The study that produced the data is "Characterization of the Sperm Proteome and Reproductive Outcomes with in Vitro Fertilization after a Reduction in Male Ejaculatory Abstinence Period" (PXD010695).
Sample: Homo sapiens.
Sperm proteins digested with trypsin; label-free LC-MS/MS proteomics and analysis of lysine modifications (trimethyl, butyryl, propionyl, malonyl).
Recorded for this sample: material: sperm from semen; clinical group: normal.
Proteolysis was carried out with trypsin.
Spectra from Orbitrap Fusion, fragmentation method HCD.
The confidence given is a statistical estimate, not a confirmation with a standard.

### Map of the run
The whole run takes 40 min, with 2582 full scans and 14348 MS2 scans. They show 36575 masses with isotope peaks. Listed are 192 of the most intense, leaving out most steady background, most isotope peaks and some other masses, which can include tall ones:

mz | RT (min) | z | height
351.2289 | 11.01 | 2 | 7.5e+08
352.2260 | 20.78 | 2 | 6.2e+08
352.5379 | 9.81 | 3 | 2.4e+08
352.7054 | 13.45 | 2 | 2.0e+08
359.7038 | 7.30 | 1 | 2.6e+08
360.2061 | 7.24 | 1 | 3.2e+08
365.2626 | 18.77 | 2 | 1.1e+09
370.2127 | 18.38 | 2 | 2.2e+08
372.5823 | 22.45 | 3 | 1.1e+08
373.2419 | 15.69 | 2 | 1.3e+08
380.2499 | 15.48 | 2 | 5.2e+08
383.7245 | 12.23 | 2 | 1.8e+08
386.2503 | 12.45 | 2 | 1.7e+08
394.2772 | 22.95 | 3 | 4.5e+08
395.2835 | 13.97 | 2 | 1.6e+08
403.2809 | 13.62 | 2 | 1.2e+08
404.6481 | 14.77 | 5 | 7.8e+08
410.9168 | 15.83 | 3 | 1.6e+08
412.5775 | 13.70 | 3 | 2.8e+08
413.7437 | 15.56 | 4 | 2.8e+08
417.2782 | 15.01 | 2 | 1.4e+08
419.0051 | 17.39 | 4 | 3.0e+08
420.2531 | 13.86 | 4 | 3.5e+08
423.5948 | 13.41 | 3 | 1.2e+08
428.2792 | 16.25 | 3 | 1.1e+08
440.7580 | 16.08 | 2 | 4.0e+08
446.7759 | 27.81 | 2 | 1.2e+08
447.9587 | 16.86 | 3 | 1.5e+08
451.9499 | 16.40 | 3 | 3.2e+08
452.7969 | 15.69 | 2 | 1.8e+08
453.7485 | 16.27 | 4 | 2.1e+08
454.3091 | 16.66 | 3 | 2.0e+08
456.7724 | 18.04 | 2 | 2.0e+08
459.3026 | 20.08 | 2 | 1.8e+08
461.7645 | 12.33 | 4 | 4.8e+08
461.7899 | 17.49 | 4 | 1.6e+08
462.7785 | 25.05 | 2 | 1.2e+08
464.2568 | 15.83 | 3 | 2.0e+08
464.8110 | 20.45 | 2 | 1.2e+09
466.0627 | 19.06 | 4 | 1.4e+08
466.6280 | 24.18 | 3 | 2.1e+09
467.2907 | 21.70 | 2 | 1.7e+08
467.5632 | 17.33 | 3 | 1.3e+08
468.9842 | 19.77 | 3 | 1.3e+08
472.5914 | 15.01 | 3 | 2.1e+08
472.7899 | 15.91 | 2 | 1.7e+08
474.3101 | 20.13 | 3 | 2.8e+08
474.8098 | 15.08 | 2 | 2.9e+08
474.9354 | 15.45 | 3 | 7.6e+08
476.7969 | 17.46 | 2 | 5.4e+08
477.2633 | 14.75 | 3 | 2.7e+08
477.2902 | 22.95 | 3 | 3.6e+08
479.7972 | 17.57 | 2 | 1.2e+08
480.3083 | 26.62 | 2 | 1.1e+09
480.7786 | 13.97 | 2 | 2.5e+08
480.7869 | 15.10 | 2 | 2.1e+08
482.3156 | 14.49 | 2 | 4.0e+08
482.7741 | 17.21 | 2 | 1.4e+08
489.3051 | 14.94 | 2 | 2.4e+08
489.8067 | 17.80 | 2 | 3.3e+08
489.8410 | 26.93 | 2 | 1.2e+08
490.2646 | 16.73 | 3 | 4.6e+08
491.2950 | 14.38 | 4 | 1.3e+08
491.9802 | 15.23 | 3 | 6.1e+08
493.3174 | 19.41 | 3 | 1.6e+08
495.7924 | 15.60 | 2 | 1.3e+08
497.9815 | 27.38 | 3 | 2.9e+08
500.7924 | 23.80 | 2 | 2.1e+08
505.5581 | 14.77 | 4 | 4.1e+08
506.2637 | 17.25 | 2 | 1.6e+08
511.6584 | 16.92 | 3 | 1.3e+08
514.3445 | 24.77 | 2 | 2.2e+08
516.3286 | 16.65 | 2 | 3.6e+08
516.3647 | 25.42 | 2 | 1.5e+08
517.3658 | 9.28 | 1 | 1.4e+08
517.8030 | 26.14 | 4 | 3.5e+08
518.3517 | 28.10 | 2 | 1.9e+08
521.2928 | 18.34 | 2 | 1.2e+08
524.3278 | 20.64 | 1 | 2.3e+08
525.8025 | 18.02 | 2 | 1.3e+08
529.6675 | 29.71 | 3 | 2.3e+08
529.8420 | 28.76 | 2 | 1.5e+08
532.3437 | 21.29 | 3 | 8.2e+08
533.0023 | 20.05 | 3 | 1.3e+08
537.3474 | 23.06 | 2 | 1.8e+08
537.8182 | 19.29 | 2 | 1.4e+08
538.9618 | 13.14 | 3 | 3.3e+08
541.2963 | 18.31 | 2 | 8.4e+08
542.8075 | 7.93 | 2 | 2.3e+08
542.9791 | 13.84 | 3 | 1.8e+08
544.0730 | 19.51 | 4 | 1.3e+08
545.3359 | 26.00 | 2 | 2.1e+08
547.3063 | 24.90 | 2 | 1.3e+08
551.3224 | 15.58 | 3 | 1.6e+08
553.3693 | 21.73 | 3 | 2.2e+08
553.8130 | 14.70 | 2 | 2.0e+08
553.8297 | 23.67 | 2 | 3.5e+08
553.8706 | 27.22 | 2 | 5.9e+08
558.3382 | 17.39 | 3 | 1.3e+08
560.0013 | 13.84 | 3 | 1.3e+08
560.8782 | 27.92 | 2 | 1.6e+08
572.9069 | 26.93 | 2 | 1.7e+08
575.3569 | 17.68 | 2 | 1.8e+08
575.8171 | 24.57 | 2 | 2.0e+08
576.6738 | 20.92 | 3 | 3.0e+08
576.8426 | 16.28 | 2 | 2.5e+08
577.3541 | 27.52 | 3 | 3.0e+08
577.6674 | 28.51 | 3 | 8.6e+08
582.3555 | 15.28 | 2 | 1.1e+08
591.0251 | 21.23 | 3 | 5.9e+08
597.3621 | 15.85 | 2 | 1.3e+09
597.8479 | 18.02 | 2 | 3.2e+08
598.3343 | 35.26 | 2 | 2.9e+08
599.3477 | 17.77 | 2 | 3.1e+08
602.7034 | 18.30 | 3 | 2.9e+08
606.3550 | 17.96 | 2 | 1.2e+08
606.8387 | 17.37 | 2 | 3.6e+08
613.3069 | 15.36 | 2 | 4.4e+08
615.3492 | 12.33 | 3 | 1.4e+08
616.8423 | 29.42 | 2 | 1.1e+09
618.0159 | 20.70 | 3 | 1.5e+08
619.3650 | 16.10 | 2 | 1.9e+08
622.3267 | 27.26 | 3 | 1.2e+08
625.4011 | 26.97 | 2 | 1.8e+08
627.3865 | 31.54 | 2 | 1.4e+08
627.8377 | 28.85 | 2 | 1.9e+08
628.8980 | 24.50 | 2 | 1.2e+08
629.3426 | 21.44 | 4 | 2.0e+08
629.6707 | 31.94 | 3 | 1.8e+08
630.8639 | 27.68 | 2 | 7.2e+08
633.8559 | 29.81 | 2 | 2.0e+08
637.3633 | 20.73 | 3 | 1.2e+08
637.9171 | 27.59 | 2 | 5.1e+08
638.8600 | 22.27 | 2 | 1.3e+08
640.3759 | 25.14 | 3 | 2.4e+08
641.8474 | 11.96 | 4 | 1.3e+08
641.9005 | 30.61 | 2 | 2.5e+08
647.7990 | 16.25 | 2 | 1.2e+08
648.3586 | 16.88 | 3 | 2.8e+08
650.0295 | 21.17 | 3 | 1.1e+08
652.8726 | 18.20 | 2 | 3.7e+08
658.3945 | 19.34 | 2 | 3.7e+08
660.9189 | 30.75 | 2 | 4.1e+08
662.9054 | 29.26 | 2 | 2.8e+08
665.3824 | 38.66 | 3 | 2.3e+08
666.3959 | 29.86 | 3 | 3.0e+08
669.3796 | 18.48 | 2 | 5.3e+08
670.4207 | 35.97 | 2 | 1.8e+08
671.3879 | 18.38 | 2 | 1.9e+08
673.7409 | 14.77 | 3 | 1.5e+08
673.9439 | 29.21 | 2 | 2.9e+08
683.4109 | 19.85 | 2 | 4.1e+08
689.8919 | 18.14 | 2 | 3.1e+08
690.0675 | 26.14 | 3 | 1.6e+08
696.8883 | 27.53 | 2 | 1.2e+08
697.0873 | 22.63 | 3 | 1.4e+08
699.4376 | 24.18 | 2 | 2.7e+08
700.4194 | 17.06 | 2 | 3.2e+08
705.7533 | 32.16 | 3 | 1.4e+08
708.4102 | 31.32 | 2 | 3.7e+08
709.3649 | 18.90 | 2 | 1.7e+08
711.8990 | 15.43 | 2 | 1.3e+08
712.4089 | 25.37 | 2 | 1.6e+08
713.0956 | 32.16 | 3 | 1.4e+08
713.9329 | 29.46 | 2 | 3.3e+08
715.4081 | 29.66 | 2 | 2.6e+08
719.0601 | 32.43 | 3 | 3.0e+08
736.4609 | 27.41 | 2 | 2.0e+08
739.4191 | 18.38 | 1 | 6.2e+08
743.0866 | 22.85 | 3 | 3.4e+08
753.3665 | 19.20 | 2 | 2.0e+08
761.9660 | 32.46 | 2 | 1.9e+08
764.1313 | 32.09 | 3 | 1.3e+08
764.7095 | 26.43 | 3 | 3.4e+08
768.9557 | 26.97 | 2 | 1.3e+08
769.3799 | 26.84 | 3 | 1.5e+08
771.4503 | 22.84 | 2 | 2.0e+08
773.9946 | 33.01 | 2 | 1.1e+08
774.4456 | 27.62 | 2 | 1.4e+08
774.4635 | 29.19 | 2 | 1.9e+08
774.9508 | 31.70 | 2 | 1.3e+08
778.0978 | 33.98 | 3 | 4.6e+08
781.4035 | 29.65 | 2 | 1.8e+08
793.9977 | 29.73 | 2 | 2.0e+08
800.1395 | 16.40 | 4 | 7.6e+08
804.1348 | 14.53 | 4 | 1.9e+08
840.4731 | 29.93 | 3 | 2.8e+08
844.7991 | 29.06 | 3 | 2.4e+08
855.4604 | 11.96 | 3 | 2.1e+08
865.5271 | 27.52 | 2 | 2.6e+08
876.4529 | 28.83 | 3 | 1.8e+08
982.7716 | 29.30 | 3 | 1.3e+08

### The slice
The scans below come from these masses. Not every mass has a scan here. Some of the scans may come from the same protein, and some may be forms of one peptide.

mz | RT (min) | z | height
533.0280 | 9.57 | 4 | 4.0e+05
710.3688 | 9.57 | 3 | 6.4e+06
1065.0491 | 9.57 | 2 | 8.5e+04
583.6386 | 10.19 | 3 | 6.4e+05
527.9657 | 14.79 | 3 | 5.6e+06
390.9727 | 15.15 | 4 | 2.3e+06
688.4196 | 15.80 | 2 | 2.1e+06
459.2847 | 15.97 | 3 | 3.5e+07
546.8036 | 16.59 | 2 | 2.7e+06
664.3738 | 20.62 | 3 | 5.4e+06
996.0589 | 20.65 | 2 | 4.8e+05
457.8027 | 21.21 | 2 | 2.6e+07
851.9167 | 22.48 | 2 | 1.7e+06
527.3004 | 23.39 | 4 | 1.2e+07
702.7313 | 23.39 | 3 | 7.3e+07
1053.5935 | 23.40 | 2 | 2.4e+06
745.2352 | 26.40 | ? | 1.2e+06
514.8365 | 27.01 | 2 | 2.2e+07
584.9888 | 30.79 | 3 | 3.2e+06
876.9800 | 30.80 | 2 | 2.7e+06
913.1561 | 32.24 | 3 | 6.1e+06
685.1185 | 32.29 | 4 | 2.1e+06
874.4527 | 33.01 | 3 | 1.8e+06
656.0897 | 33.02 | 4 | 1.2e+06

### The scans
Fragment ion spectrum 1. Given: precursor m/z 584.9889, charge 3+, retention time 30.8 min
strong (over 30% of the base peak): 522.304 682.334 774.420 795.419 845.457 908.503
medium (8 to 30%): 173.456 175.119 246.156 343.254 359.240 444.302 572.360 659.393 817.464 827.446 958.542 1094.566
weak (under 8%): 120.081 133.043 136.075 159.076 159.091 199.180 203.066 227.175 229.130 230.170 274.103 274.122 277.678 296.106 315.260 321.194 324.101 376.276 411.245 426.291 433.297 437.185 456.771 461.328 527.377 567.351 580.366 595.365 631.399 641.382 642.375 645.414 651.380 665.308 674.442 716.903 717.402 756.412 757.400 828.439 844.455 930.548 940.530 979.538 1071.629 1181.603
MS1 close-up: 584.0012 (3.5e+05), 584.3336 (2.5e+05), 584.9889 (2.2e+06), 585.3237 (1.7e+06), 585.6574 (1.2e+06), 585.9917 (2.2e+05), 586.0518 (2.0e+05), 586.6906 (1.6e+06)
Sequences that fit: {"(+229.16)-ITQSN(+0.98)AILC(+57.02)YIAR": 0.99}
From: Glutathione S-transferase Mu 1 (GSTM1, P09488) (or a close relative)
Ion assignments:
133.043 Imm-C(cam)
136.075 Imm-Y
175.119 y(1)
199.180 internal IL-28
203.066 internal SN(+0.98)
227.175 internal IL
229.130 y(2)-17
230.170 intact tag
246.156 y(2)
274.103 internal SN(+0.98)A
274.122 internal LC(+57.02)
296.106 internal C(+57.02)Y-28
315.260 a(1)
324.101 internal C(+57.02)Y
343.254 b(1)
359.240 y(3)
426.291 b(2)-18
437.185 internal LC(+57.02)Y
444.302 b(2)
522.304 y(4)
572.360 b(3)
631.399 a(4)
641.382 b(4)-18
659.393 b(4)
665.308 y(5)-17
682.334 y(5)
756.412 b(5)-18
757.400 b(5)-17
774.420 b(5)
795.419 y(6)
817.464 a(6)
827.446 b(6)-18
845.457 b(6)
908.503 y(7)
930.548 a(7)
940.530 b(7)-18
958.542 b(7)
979.538 y(8)
1071.629 b(8)
1094.566 y(9)
1181.603 y(10)

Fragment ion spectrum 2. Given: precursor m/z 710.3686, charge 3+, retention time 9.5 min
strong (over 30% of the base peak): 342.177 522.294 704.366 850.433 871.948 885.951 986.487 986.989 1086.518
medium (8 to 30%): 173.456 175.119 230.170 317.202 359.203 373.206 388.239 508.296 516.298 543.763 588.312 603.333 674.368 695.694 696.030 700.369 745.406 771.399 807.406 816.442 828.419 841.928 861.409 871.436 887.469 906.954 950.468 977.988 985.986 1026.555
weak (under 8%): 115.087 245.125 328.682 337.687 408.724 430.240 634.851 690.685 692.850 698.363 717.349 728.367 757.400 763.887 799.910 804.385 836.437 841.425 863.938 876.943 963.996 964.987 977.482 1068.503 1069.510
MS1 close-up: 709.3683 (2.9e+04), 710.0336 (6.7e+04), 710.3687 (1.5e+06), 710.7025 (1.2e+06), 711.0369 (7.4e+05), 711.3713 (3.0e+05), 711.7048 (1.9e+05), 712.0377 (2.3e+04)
Sequences that fit: {"(+229.16)-SAQSAAAARPQGSEGTAPSR": 0.99}
From: Isoform 24 of CKLF-like MARVEL transmembrane domain-containing protein 1 (CMTM1, Q8IZ96-17) (or a close relative)
Ion assignments:
175.119 y(1)
230.170 intact tag
245.125 y(2)-17
317.202 b(1)
342.177 y(3)-17
359.203 y(3)
388.239 b(2)
430.240 y(4)
516.298 b(3)
522.294 b(9)^2+
543.763 y(11)^2+
588.312 y(6)
603.333 b(4)
634.851 b(11)^2+
674.368 b(5)
692.850 y(14)^2+
698.363 b(13)-17^2+
704.366 precursor-18^3+
717.349 y(7)
728.367 y(15)^2+
745.406 b(6)
763.887 y(16)^2+
771.399 b(14)^2+
799.910 b(15)^2+
804.385 y(8)
807.406 y(17)^2+
816.442 b(7)
841.425 b(16)-18^2+
841.928 b(16)-17^2+
850.433 b(16)^2+
861.409 y(9)
871.436 y(18)^2+
876.943 b(17)-18^2+
885.951 b(17)^2+
887.469 b(8)
906.954 y(19)^2+
977.988 b(19)^2+
1026.555 b(9)-17
1068.503 y(11)-18
1069.510 y(11)-18 13C
1086.518 y(11)

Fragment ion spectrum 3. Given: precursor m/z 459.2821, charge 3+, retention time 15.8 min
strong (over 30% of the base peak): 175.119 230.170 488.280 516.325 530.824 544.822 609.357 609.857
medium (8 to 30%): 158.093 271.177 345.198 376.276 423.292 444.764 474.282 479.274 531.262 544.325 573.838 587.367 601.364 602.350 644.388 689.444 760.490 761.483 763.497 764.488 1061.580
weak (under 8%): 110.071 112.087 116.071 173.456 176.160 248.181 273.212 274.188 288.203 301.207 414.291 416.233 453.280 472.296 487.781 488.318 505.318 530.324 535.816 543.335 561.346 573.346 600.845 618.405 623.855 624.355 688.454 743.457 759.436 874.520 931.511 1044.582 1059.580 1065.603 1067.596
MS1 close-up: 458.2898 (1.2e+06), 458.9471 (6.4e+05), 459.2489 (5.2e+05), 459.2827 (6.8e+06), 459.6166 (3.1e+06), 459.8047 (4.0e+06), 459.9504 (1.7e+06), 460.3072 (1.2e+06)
Sequences that fit: {"(+229.16)-DADK(+229.16)SIIR": 0.99}
From: Isoleucine--tRNA ligase, cytoplasmic (IARS1, P41252)
Ion assignments:
112.087 Imm-R-17
158.093 y(1)-17
175.119 y(1)
230.170 intact tag
271.177 y(2)-17
288.203 y(2)
345.198 b(1)
414.291 y(5)-18^2+
416.233 b(2)
423.292 y(5)^2+
444.764 b(4)^2+
453.280 precursor-18^3+
472.296 y(6)-17^2+
479.274 b(5)-18^2+
488.280 b(5)^2+
488.318 y(4)
516.325 y(7)^2+
531.262 b(3)
535.816 b(6)-18^2+
544.822 b(6)^2+
601.364 b(7)^2+

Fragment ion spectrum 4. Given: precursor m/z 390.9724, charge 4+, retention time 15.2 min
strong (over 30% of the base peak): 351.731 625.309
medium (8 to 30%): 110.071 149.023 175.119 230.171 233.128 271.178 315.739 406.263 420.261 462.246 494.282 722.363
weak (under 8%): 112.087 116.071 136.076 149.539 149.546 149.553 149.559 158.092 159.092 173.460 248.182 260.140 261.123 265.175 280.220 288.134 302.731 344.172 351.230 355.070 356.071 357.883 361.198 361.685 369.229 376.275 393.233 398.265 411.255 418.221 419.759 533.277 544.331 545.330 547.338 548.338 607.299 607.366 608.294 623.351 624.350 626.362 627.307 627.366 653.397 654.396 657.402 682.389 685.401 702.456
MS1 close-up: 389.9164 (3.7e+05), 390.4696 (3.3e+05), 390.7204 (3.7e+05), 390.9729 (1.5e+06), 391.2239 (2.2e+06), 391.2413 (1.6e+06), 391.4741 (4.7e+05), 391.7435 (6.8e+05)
Sequences that fit: {"(+229.16)-K(+229.16)DHPYTWR": 0.99}
From: Protein phosphatase methylesterase 1 (PPME1, Q9Y570)
Ion assignments:
110.071 Imm-H
112.087 Imm-R-17
136.076 Imm-Y
158.092 y(1)-17
159.092 Imm-W
175.119 y(1)
230.171 intact tag
233.128 internal PY-28
260.140 internal TW-28
261.123 internal PY
288.134 internal TW
344.172 y(2)-17
351.731 b(2)^2+
361.198 y(2)
361.685 y(5)^2+
411.255 b(3)-18^2+
420.261 b(3)^2+
462.246 y(3)
607.299 y(4)-18
625.309 y(4)
702.456 b(2)
722.363 y(5)

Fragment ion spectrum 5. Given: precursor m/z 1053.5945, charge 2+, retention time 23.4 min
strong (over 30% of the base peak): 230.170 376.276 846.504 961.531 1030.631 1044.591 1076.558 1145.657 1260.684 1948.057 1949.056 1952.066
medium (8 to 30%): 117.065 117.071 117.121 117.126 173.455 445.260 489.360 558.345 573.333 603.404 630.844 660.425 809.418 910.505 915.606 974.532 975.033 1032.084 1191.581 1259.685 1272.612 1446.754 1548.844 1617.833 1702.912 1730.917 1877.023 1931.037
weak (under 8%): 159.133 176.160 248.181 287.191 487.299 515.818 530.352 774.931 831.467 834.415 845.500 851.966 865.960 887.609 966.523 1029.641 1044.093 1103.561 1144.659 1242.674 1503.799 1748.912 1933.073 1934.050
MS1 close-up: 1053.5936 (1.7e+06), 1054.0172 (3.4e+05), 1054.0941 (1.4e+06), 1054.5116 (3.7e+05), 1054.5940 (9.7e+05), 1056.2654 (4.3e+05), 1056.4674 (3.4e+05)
Sequences that fit: {"(+229.16)-GGTLK(+229.16)DDDWGNIK(+229.16)": 0.99}
From: Ubiquitin carboxyl-terminal hydrolase 14 (USP14, P54578)
Ion assignments:
230.170 intact tag
287.191 b(1)
376.276 y(1)
445.260 b(3)
489.360 y(2)
515.818 b(6)^2+
530.352 a(4)
558.345 b(4)
573.333 b(7)^2+
603.404 y(3)
630.844 b(8)^2+
660.425 y(4)
774.931 y(9)^2+
809.418 b(11)^2+
831.467 y(10)^2+
846.504 y(5)
865.960 b(12)^2+
887.609 a(5)
910.505 y(12)^2+
915.606 b(5)
961.531 y(6)
1030.631 b(6)
1044.591 precursor-18^2+
1076.558 y(7)
1145.657 b(7)
1191.581 y(8)
1242.674 b(8)-18
1260.684 b(8)
1446.754 b(9)
1503.799 b(10)
1548.844 y(9)
1617.833 b(11)
1702.912 a(12)
1730.917 b(12)

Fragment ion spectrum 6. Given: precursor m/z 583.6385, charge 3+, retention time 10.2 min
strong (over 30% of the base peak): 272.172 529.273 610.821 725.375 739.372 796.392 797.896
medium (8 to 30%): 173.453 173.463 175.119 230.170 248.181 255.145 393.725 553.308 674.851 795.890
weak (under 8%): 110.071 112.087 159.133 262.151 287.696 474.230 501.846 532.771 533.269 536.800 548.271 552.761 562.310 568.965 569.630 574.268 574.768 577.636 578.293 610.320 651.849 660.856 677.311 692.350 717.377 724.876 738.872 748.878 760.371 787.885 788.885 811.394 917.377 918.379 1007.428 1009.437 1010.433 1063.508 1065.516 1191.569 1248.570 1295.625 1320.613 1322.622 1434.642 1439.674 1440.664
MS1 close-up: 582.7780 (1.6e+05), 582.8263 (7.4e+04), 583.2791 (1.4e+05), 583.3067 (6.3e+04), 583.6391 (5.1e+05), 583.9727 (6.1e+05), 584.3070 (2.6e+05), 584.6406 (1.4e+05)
Sequences that fit: {"(+229.16)-GC(+57.02)TEAK(+229.16)DQEPR": 0.99}
From: CD177 antigen (CD177, Q8N6Q3)
Ion assignments:
112.087 Imm-R-17
175.119 y(1)
230.170 intact tag
255.145 y(2)-17
272.172 y(2)
529.273 y(4)
536.800 y(7)^2+
548.271 b(3)
553.308 b(6)^2+
577.636 precursor-18^3+
610.821 b(7)^2+
651.849 y(9)^2+
674.851 b(8)^2+
677.311 b(4)
739.372 b(9)^2+

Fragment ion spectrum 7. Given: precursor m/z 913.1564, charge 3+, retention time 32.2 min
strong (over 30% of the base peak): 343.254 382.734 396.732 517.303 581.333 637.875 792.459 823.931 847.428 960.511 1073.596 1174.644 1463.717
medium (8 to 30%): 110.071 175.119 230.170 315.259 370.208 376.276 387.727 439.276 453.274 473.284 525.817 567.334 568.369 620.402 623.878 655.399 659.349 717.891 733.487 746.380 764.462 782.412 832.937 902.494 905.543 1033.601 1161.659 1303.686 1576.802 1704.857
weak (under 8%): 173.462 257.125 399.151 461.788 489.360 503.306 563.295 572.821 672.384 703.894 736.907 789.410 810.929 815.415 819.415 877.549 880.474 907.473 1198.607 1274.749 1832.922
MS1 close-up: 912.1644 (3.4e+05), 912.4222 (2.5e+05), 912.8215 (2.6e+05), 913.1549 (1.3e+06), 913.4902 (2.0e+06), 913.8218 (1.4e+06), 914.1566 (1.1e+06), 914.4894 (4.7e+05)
Sequences that fit: {"(+229.16)-IPQSHIQQIC(+57.02)ETILTSGENLAR": 0.99}
From: Glutathione S-transferase LANCL1 (LANCL1, O43813)
Ion assignments:
110.071 Imm-H
175.119 y(1)
230.170 intact tag
257.125 internal QQ
315.259 a(1)
343.254 b(1)
370.208 internal IQQ
387.727 b(5)-18^2+
396.732 b(5)^2+
453.274 b(6)^2+
473.284 y(4)
517.303 b(7)^2+
563.295 internal PQSHI
568.369 b(3)
572.821 b(8)-17^2+
581.333 b(8)^2+
637.875 b(9)^2+
655.399 b(4)
659.349 y(6)
717.891 b(10)^2+
746.380 y(7)
764.462 a(5)
782.412 b(11)^2+
792.459 b(5)
823.931 b(12)-18^2+
832.937 b(12)^2+
847.428 y(8)
877.549 a(6)
880.474 b(13)-18^2+
905.543 b(6)
907.473 precursor-17^3+
960.511 y(9)
1033.601 b(7)
1073.596 y(10)
1161.659 b(8)
1174.644 y(11)
1274.749 b(9)
1303.686 y(12)
1463.717 y(13)
1576.802 y(14)
1704.857 y(15)
1832.922 y(16)

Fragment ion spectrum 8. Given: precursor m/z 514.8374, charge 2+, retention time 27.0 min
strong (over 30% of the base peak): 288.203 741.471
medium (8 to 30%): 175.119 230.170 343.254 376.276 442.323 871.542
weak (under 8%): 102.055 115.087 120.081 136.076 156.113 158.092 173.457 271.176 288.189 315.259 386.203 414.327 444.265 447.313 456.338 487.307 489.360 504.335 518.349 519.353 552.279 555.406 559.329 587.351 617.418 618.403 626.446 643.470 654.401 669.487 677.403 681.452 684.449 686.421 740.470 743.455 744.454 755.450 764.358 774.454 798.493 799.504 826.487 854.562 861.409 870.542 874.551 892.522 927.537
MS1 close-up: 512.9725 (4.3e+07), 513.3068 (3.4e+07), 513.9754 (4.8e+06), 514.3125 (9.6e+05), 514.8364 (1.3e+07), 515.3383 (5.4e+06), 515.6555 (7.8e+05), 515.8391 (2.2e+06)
Sequences that fit: {"(+229.16)-IVALDLR": 0.85, "something else": 0.15}
From: Protein phosphatase methylesterase 1 (PPME1, Q9Y570)
Ion assignments:
158.092 y(1)-17
175.119 y(1)
230.170 intact tag
271.176 y(2)-17
288.203 y(2)
315.259 a(1)
343.254 b(1)
386.203 y(3)-17
414.327 a(2)
442.323 b(2)
587.351 y(5)
626.446 b(4)
686.421 y(6)
741.471 b(5)
854.562 b(6)

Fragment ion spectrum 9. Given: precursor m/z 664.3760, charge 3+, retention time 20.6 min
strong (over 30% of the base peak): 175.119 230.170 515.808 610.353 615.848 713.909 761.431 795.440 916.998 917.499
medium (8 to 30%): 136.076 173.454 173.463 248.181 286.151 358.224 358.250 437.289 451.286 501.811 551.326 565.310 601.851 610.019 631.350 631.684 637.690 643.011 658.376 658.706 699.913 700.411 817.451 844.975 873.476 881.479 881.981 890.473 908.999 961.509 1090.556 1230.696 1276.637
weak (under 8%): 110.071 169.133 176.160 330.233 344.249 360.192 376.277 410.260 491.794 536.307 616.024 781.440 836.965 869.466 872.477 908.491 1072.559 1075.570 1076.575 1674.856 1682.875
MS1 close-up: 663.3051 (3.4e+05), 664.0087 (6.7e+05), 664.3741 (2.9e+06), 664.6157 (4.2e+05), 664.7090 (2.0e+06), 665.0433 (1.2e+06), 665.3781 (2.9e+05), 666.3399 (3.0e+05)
Sequences that fit: {"(+229.16)-QK(+229.16)WEAEPVYVQR": 0.99}
From: Zinc-alpha-2-glycoprotein (AZGP1, P25311)
Ion assignments:
136.076 Imm-Y
175.119 y(1)
230.170 intact tag
286.151 y(2)-17
330.233 a(1)
358.250 b(2)^2+
360.192 internal PVY
451.286 b(3)^2+
515.808 b(4)^2+
551.326 b(5)^2+
565.310 y(4)
615.848 b(6)^2+
658.376 precursor-18^3+
658.706 precursor-17^3+
713.909 b(8)^2+
761.431 y(6)
795.440 b(9)^2+
817.451 y(11)^2+
844.975 b(10)^2+
890.473 y(7)
908.999 b(11)^2+
961.509 y(8)
1090.556 y(9)
1230.696 b(6)
1276.637 y(10)

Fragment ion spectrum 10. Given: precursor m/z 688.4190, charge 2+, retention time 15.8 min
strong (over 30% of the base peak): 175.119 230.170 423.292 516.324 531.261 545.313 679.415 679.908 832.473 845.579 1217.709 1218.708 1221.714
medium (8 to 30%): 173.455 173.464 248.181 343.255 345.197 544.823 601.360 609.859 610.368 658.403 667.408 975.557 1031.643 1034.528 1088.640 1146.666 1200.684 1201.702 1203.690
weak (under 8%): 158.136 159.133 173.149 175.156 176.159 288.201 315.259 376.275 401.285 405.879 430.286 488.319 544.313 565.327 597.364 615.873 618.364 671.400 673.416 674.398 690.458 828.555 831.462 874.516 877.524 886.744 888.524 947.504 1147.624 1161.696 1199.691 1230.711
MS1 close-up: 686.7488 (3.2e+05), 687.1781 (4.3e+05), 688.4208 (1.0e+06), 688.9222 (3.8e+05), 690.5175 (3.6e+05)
The same neutral mass as scan 3, at another charge and at about the same time. Shared peaks include scan 3's b(3), b(6)^2+, b(7)^2+, y(1), y(2), y(4), y(5)^2+ and y(7)^2+.
Sequences that fit: {"(+229.16)-DADK(+229.16)SIIR": 0.99}
From: Isoleucine--tRNA ligase, cytoplasmic (IARS1, P41252)
Ion assignments:
175.119 y(1)
230.170 intact tag
288.201 y(2)
345.197 b(1)
401.285 y(3)
423.292 y(5)^2+
488.319 y(4)
516.324 y(7)^2+
531.261 b(3)
544.823 b(6)^2+
601.360 b(7)^2+
679.415 precursor-18^2+
679.908 precursor-17^2+
828.555 y(5)-17
845.579 y(5)
888.524 b(4)
975.557 b(5)
1031.643 y(7)
1088.640 b(6)
1201.702 b(7)

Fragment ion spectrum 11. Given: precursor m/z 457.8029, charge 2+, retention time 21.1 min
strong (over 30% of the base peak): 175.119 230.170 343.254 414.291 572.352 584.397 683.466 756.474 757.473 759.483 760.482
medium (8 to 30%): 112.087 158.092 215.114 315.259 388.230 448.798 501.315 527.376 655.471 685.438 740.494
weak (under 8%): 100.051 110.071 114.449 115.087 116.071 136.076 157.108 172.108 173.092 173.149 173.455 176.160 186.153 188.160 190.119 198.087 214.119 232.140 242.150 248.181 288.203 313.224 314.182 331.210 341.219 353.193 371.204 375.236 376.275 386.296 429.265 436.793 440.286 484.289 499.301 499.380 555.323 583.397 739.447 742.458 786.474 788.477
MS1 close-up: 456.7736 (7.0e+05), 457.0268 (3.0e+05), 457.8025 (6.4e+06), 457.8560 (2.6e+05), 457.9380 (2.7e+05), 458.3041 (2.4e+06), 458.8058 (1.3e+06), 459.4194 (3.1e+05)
Sequences that fit: {"(+229.16)-LALGVGR": 0.99}
From: NIF3-like protein 1 (NIF3L1, Q9GZT8) (or a close relative)
Ion assignments:
112.087 Imm-R-17
157.108 y(1)-18
158.092 y(1)-17
175.119 y(1)
214.119 internal GVG
215.114 y(2)-17
230.170 intact tag
232.140 y(2)
242.150 internal ALG
314.182 y(3)-17
315.259 a(1)
331.210 y(3)
341.219 internal ALGV
343.254 b(1)
371.204 y(4)-17
386.296 a(2)
388.230 y(4)
414.291 b(2)
448.798 precursor-18^2+
484.289 y(5)-17
499.380 a(3)
501.315 y(5)
527.376 b(3)
555.323 y(6)-17
572.352 y(6)
584.397 b(4)
655.471 a(5)
683.466 b(5)
740.494 b(6)

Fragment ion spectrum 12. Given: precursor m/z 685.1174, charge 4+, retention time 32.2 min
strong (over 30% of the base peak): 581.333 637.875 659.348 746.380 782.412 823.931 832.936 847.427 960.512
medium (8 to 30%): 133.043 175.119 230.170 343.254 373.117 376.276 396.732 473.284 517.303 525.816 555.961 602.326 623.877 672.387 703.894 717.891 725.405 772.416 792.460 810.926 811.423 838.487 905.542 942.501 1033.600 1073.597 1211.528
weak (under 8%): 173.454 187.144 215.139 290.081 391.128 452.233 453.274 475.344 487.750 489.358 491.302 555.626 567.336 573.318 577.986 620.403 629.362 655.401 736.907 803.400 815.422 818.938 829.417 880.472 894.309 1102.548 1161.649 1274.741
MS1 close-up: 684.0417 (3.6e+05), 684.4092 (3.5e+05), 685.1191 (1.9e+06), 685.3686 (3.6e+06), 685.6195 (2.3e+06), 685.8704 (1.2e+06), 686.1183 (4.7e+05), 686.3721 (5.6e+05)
Same neutral mass as scan 7, at another charge and at about the same time. The peaks in common include scan 7's b(12)^2+, y(1), y(4), y(6), y(7), y(8), y(9) and y(10).
Sequences that fit: {"(+229.16)-IPQSHIQQIC(+57.02)ETILTSGENLAR": 0.99}
From: Glutathione S-transferase LANCL1 (LANCL1, O43813)
Ion assignments:
133.043 Imm-C(cam)
175.119 y(1)
187.144 internal TI-28
215.139 internal TI
230.170 intact tag
290.081 internal C(+57.02)E
343.254 b(1)
373.117 internal C(+57.02)ET-18
391.128 internal C(+57.02)ET
396.732 b(5)^2+
453.274 b(6)^2+
473.284 y(4)
517.303 b(7)^2+
581.333 b(8)^2+
602.326 y(5)
629.362 b(9)-17^2+
637.875 b(9)^2+
655.401 b(4)
659.348 y(6)
717.891 b(10)^2+
746.380 y(7)
782.412 b(11)^2+
792.460 b(5)
823.931 b(12)-18^2+
829.417 y(8)-18
832.936 b(12)^2+
847.427 y(8)
880.472 b(13)-18^2+
905.542 b(6)
942.501 y(9)-18
960.512 y(9)
1033.600 b(7)
1073.597 y(10)
1161.649 b(8)
1274.741 b(9)

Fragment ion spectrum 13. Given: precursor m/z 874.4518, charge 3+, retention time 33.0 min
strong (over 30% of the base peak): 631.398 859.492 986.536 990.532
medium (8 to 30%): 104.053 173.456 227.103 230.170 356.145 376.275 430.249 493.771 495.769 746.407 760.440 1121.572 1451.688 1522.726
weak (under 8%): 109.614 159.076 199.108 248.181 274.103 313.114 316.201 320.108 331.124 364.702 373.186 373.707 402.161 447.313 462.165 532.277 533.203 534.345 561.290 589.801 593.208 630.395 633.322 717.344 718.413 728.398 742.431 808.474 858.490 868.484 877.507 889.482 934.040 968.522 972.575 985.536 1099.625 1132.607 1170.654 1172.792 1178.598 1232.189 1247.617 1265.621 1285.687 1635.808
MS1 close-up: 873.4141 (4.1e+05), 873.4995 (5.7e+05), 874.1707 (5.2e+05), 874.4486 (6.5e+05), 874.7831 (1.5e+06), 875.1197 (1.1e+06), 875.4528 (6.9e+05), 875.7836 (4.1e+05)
Sequences that fit: {"(+229.16)-NGMTLLMMGSADALPEEPSAK(+229.16)": 0.99}
From: Ubiquitin carboxyl-terminal hydrolase 14 (USP14, P54578)
Ion assignments:
104.053 Imm-M
159.076 internal SA
199.108 internal PE-28
227.103 internal PE
230.170 intact tag
274.103 internal SAD
316.201 y(4)^2+
320.108 internal MMG
331.124 internal GSAD
356.145 internal PEE
376.275 y(1)
447.313 y(2)
493.771 y(7)^2+
532.277 b(3)
534.345 y(3)
631.398 y(4)
633.322 b(4)
718.413 a(5)
728.398 b(5)-18
742.431 y(5)-18
746.407 b(5)
760.440 y(5)
859.492 b(6)
889.482 y(6)
968.522 y(7)-18
986.536 y(7)
990.532 b(7)
1099.625 y(8)
1121.572 b(8)
1170.654 y(9)
1178.598 b(9)
1247.617 b(10)-18
1265.621 b(10)
1285.687 y(10)
1451.688 b(12)
1522.726 b(13)
1635.808 b(14)

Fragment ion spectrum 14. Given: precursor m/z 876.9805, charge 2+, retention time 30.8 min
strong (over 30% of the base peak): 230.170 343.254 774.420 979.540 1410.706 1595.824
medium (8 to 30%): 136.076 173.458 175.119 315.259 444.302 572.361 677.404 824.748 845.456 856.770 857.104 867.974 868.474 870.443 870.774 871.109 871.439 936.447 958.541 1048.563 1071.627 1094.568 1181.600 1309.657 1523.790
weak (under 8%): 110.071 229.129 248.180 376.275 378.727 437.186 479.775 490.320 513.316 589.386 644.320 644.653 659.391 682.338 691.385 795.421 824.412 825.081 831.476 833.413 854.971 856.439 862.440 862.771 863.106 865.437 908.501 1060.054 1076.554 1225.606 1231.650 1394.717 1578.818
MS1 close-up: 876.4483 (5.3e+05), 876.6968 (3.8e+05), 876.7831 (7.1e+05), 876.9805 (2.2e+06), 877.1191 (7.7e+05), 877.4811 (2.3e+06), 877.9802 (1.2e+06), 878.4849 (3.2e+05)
The same neutral mass as scan 1, at another charge and at about the same time. The peaks in common include scan 1's b(8), y(1), y(5), y(6), y(7), y(8), y(9) and y(10).
Sequences that fit: {"(+229.16)-ITQSN(+0.98)AILC(+57.02)YIAR": 0.99}
From: Glutathione S-transferase Mu 1 (GSTM1, P09488) (or a close relative)
Ion assignments:
136.076 Imm-Y
175.119 y(1)
229.129 y(2)-17
230.170 intact tag
315.259 a(1)
343.254 b(1)
437.186 internal LC(+57.02)Y
444.302 b(2)
572.361 b(3)
659.391 b(4)
682.338 y(5)
774.420 b(5)
795.421 y(6)
845.456 b(6)
867.974 precursor-18^2+
868.474 precursor-17^2+
908.501 y(7)
958.541 b(7)
979.540 y(8)
1071.627 b(8)
1094.568 y(9)
1181.600 y(10)
1231.650 b(9)
1309.657 y(11)
1394.717 b(10)
1410.706 y(12)

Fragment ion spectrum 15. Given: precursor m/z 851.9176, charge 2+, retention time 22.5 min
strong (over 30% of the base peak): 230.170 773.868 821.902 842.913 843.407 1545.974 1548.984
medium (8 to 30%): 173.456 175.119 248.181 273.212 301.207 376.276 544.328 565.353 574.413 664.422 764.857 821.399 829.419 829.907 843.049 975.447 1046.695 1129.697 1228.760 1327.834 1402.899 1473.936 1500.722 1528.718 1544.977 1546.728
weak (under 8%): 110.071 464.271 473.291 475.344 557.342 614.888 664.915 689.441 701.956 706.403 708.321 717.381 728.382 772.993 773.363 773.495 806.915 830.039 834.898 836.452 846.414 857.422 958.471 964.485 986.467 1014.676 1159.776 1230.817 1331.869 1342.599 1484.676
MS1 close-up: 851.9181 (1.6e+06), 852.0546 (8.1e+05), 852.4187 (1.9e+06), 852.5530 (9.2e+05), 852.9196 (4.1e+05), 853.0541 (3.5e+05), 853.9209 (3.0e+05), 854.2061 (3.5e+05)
Sequences that fit: {"(+229.16)-AYLEEEC(+57.02)PATLR and a sodium ion in place of a proton (+21.982 Da), position not fixed by the fragments": 0.75, "something else": 0.25}
From: Zinc-alpha-2-glycoprotein (AZGP1, P25311), if the peptide is right
Ion assignments:
175.119 y(1)
230.170 intact tag
273.212 a(1)
301.207 b(1)
464.271 b(2)
557.342 y(5)
717.381 y(6)
728.382 b(4)
842.913 precursor-18^2+
843.407 precursor-17^2+
846.414 y(7)
857.422 b(5)
958.471 a(6)
975.447 y(8)
986.467 b(6)
1500.722 a(11)
1528.718 b(11)

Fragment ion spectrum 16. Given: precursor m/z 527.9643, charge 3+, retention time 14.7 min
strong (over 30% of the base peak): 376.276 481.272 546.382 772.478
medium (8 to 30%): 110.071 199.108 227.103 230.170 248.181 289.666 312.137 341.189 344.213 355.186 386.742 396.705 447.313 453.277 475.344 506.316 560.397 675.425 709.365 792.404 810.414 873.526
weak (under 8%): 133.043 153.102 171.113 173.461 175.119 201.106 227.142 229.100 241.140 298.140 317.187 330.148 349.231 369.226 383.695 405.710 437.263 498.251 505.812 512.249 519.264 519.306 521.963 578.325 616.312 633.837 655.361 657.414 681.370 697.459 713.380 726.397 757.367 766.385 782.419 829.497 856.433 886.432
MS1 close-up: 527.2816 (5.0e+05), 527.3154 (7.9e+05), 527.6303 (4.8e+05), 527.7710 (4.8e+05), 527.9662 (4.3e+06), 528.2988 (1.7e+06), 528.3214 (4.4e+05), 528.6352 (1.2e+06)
Sequences that fit: {"(+229.16)-NHPMTPEAVK(+229.16)": 0.99}
From: Peroxisomal multifunctional enzyme type 2 (HSD17B4, P51659)
Ion assignments:
110.071 Imm-H
171.113 internal AV
199.108 internal TP
201.106 internal PM-28
227.103 internal PE
229.100 internal PM
230.170 intact tag
241.140 b(2)^2+
289.666 b(3)^2+
298.140 internal PEA
312.137 internal PMT-18
330.148 internal PMT
344.213 b(1)
355.186 b(4)^2+
376.276 y(1)
386.742 y(5)^2+
396.705 b(5)-18^2+
405.710 b(5)^2+
437.263 y(6)^2+
453.277 a(2)
475.344 y(2)
481.272 b(2)
521.963 precursor-18^3+
546.382 y(3)
578.325 b(3)
657.414 y(4)-18
675.425 y(4)
681.370 a(4)
709.365 b(4)
772.478 y(5)
782.419 a(5)
792.404 b(5)-18
810.414 b(5)
873.526 y(6)

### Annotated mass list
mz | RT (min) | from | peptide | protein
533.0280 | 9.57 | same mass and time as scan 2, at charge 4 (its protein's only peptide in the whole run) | (+229.16)-SAQSAAAARPQGSEGTAPSR | CMTM1 (or a close relative) (rests on one peptide)
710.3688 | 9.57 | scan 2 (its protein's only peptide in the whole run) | (+229.16)-SAQSAAAARPQGSEGTAPSR | CMTM1 (or a close relative) (rests on one peptide)
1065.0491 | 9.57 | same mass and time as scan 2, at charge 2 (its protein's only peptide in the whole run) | (+229.16)-SAQSAAAARPQGSEGTAPSR | CMTM1 (or a close relative) (rests on one peptide)
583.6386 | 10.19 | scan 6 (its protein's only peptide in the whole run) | (+229.16)-GC(+57.02)TEAK(+229.16)DQEPR | CD177 (rests on one peptide)
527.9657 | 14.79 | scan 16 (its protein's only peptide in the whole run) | (+229.16)-NHPMTPEAVK(+229.16) | HSD17B4 (rests on one peptide)
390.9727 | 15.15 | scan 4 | (+229.16)-K(+229.16)DHPYTWR | PPME1
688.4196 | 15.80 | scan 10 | (+229.16)-DADK(+229.16)SIIR | IARS1
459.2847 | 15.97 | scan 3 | (+229.16)-DADK(+229.16)SIIR | IARS1
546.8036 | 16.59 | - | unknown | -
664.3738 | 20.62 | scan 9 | (+229.16)-QK(+229.16)WEAEPVYVQR | AZGP1
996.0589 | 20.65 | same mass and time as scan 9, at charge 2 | (+229.16)-QK(+229.16)WEAEPVYVQR | AZGP1
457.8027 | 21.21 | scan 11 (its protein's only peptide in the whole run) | (+229.16)-LALGVGR | NIF3L1 (or a close relative) (rests on one peptide)
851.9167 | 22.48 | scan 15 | (+229.16)-AYLEEEC(+57.02)PATLR and a sodium ion in place of a proton (+21.982 Da), position not fixed by the fragments (uncertain) | AZGP1, if the peptide is right
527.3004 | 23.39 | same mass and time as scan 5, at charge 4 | (+229.16)-GGTLK(+229.16)DDDWGNIK(+229.16) | USP14
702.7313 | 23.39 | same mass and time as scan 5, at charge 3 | (+229.16)-GGTLK(+229.16)DDDWGNIK(+229.16) | USP14
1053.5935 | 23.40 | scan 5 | (+229.16)-GGTLK(+229.16)DDDWGNIK(+229.16) | USP14
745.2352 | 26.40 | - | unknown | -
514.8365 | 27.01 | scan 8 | (+229.16)-IVALDLR | PPME1
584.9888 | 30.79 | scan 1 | (+229.16)-ITQSN(+0.98)AILC(+57.02)YIAR | GSTM1 (or a close relative)
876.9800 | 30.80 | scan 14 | (+229.16)-ITQSN(+0.98)AILC(+57.02)YIAR | GSTM1 (or a close relative)
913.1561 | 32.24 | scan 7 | (+229.16)-IPQSHIQQIC(+57.02)ETILTSGENLAR | LANCL1
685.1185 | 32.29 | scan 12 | (+229.16)-IPQSHIQQIC(+57.02)ETILTSGENLAR | LANCL1
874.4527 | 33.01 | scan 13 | (+229.16)-NGMTLLMMGSADALPEEPSAK(+229.16) | USP14
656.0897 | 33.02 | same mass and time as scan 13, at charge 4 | (+229.16)-NGMTLLMMGSADALPEEPSAK(+229.16) | USP14

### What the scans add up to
- Scans 4 and 8: 2 peptides of Protein phosphatase methylesterase 1 (PPME1, Q9Y570). These scans cover residues 107-113 and 281-288 of its 386 residues.
- Scans 5 and 13: 2 peptides of Ubiquitin carboxyl-terminal hydrolase 14 (USP14, P54578). These scans cover residues 50-62 and 65-85 of its 494 residues.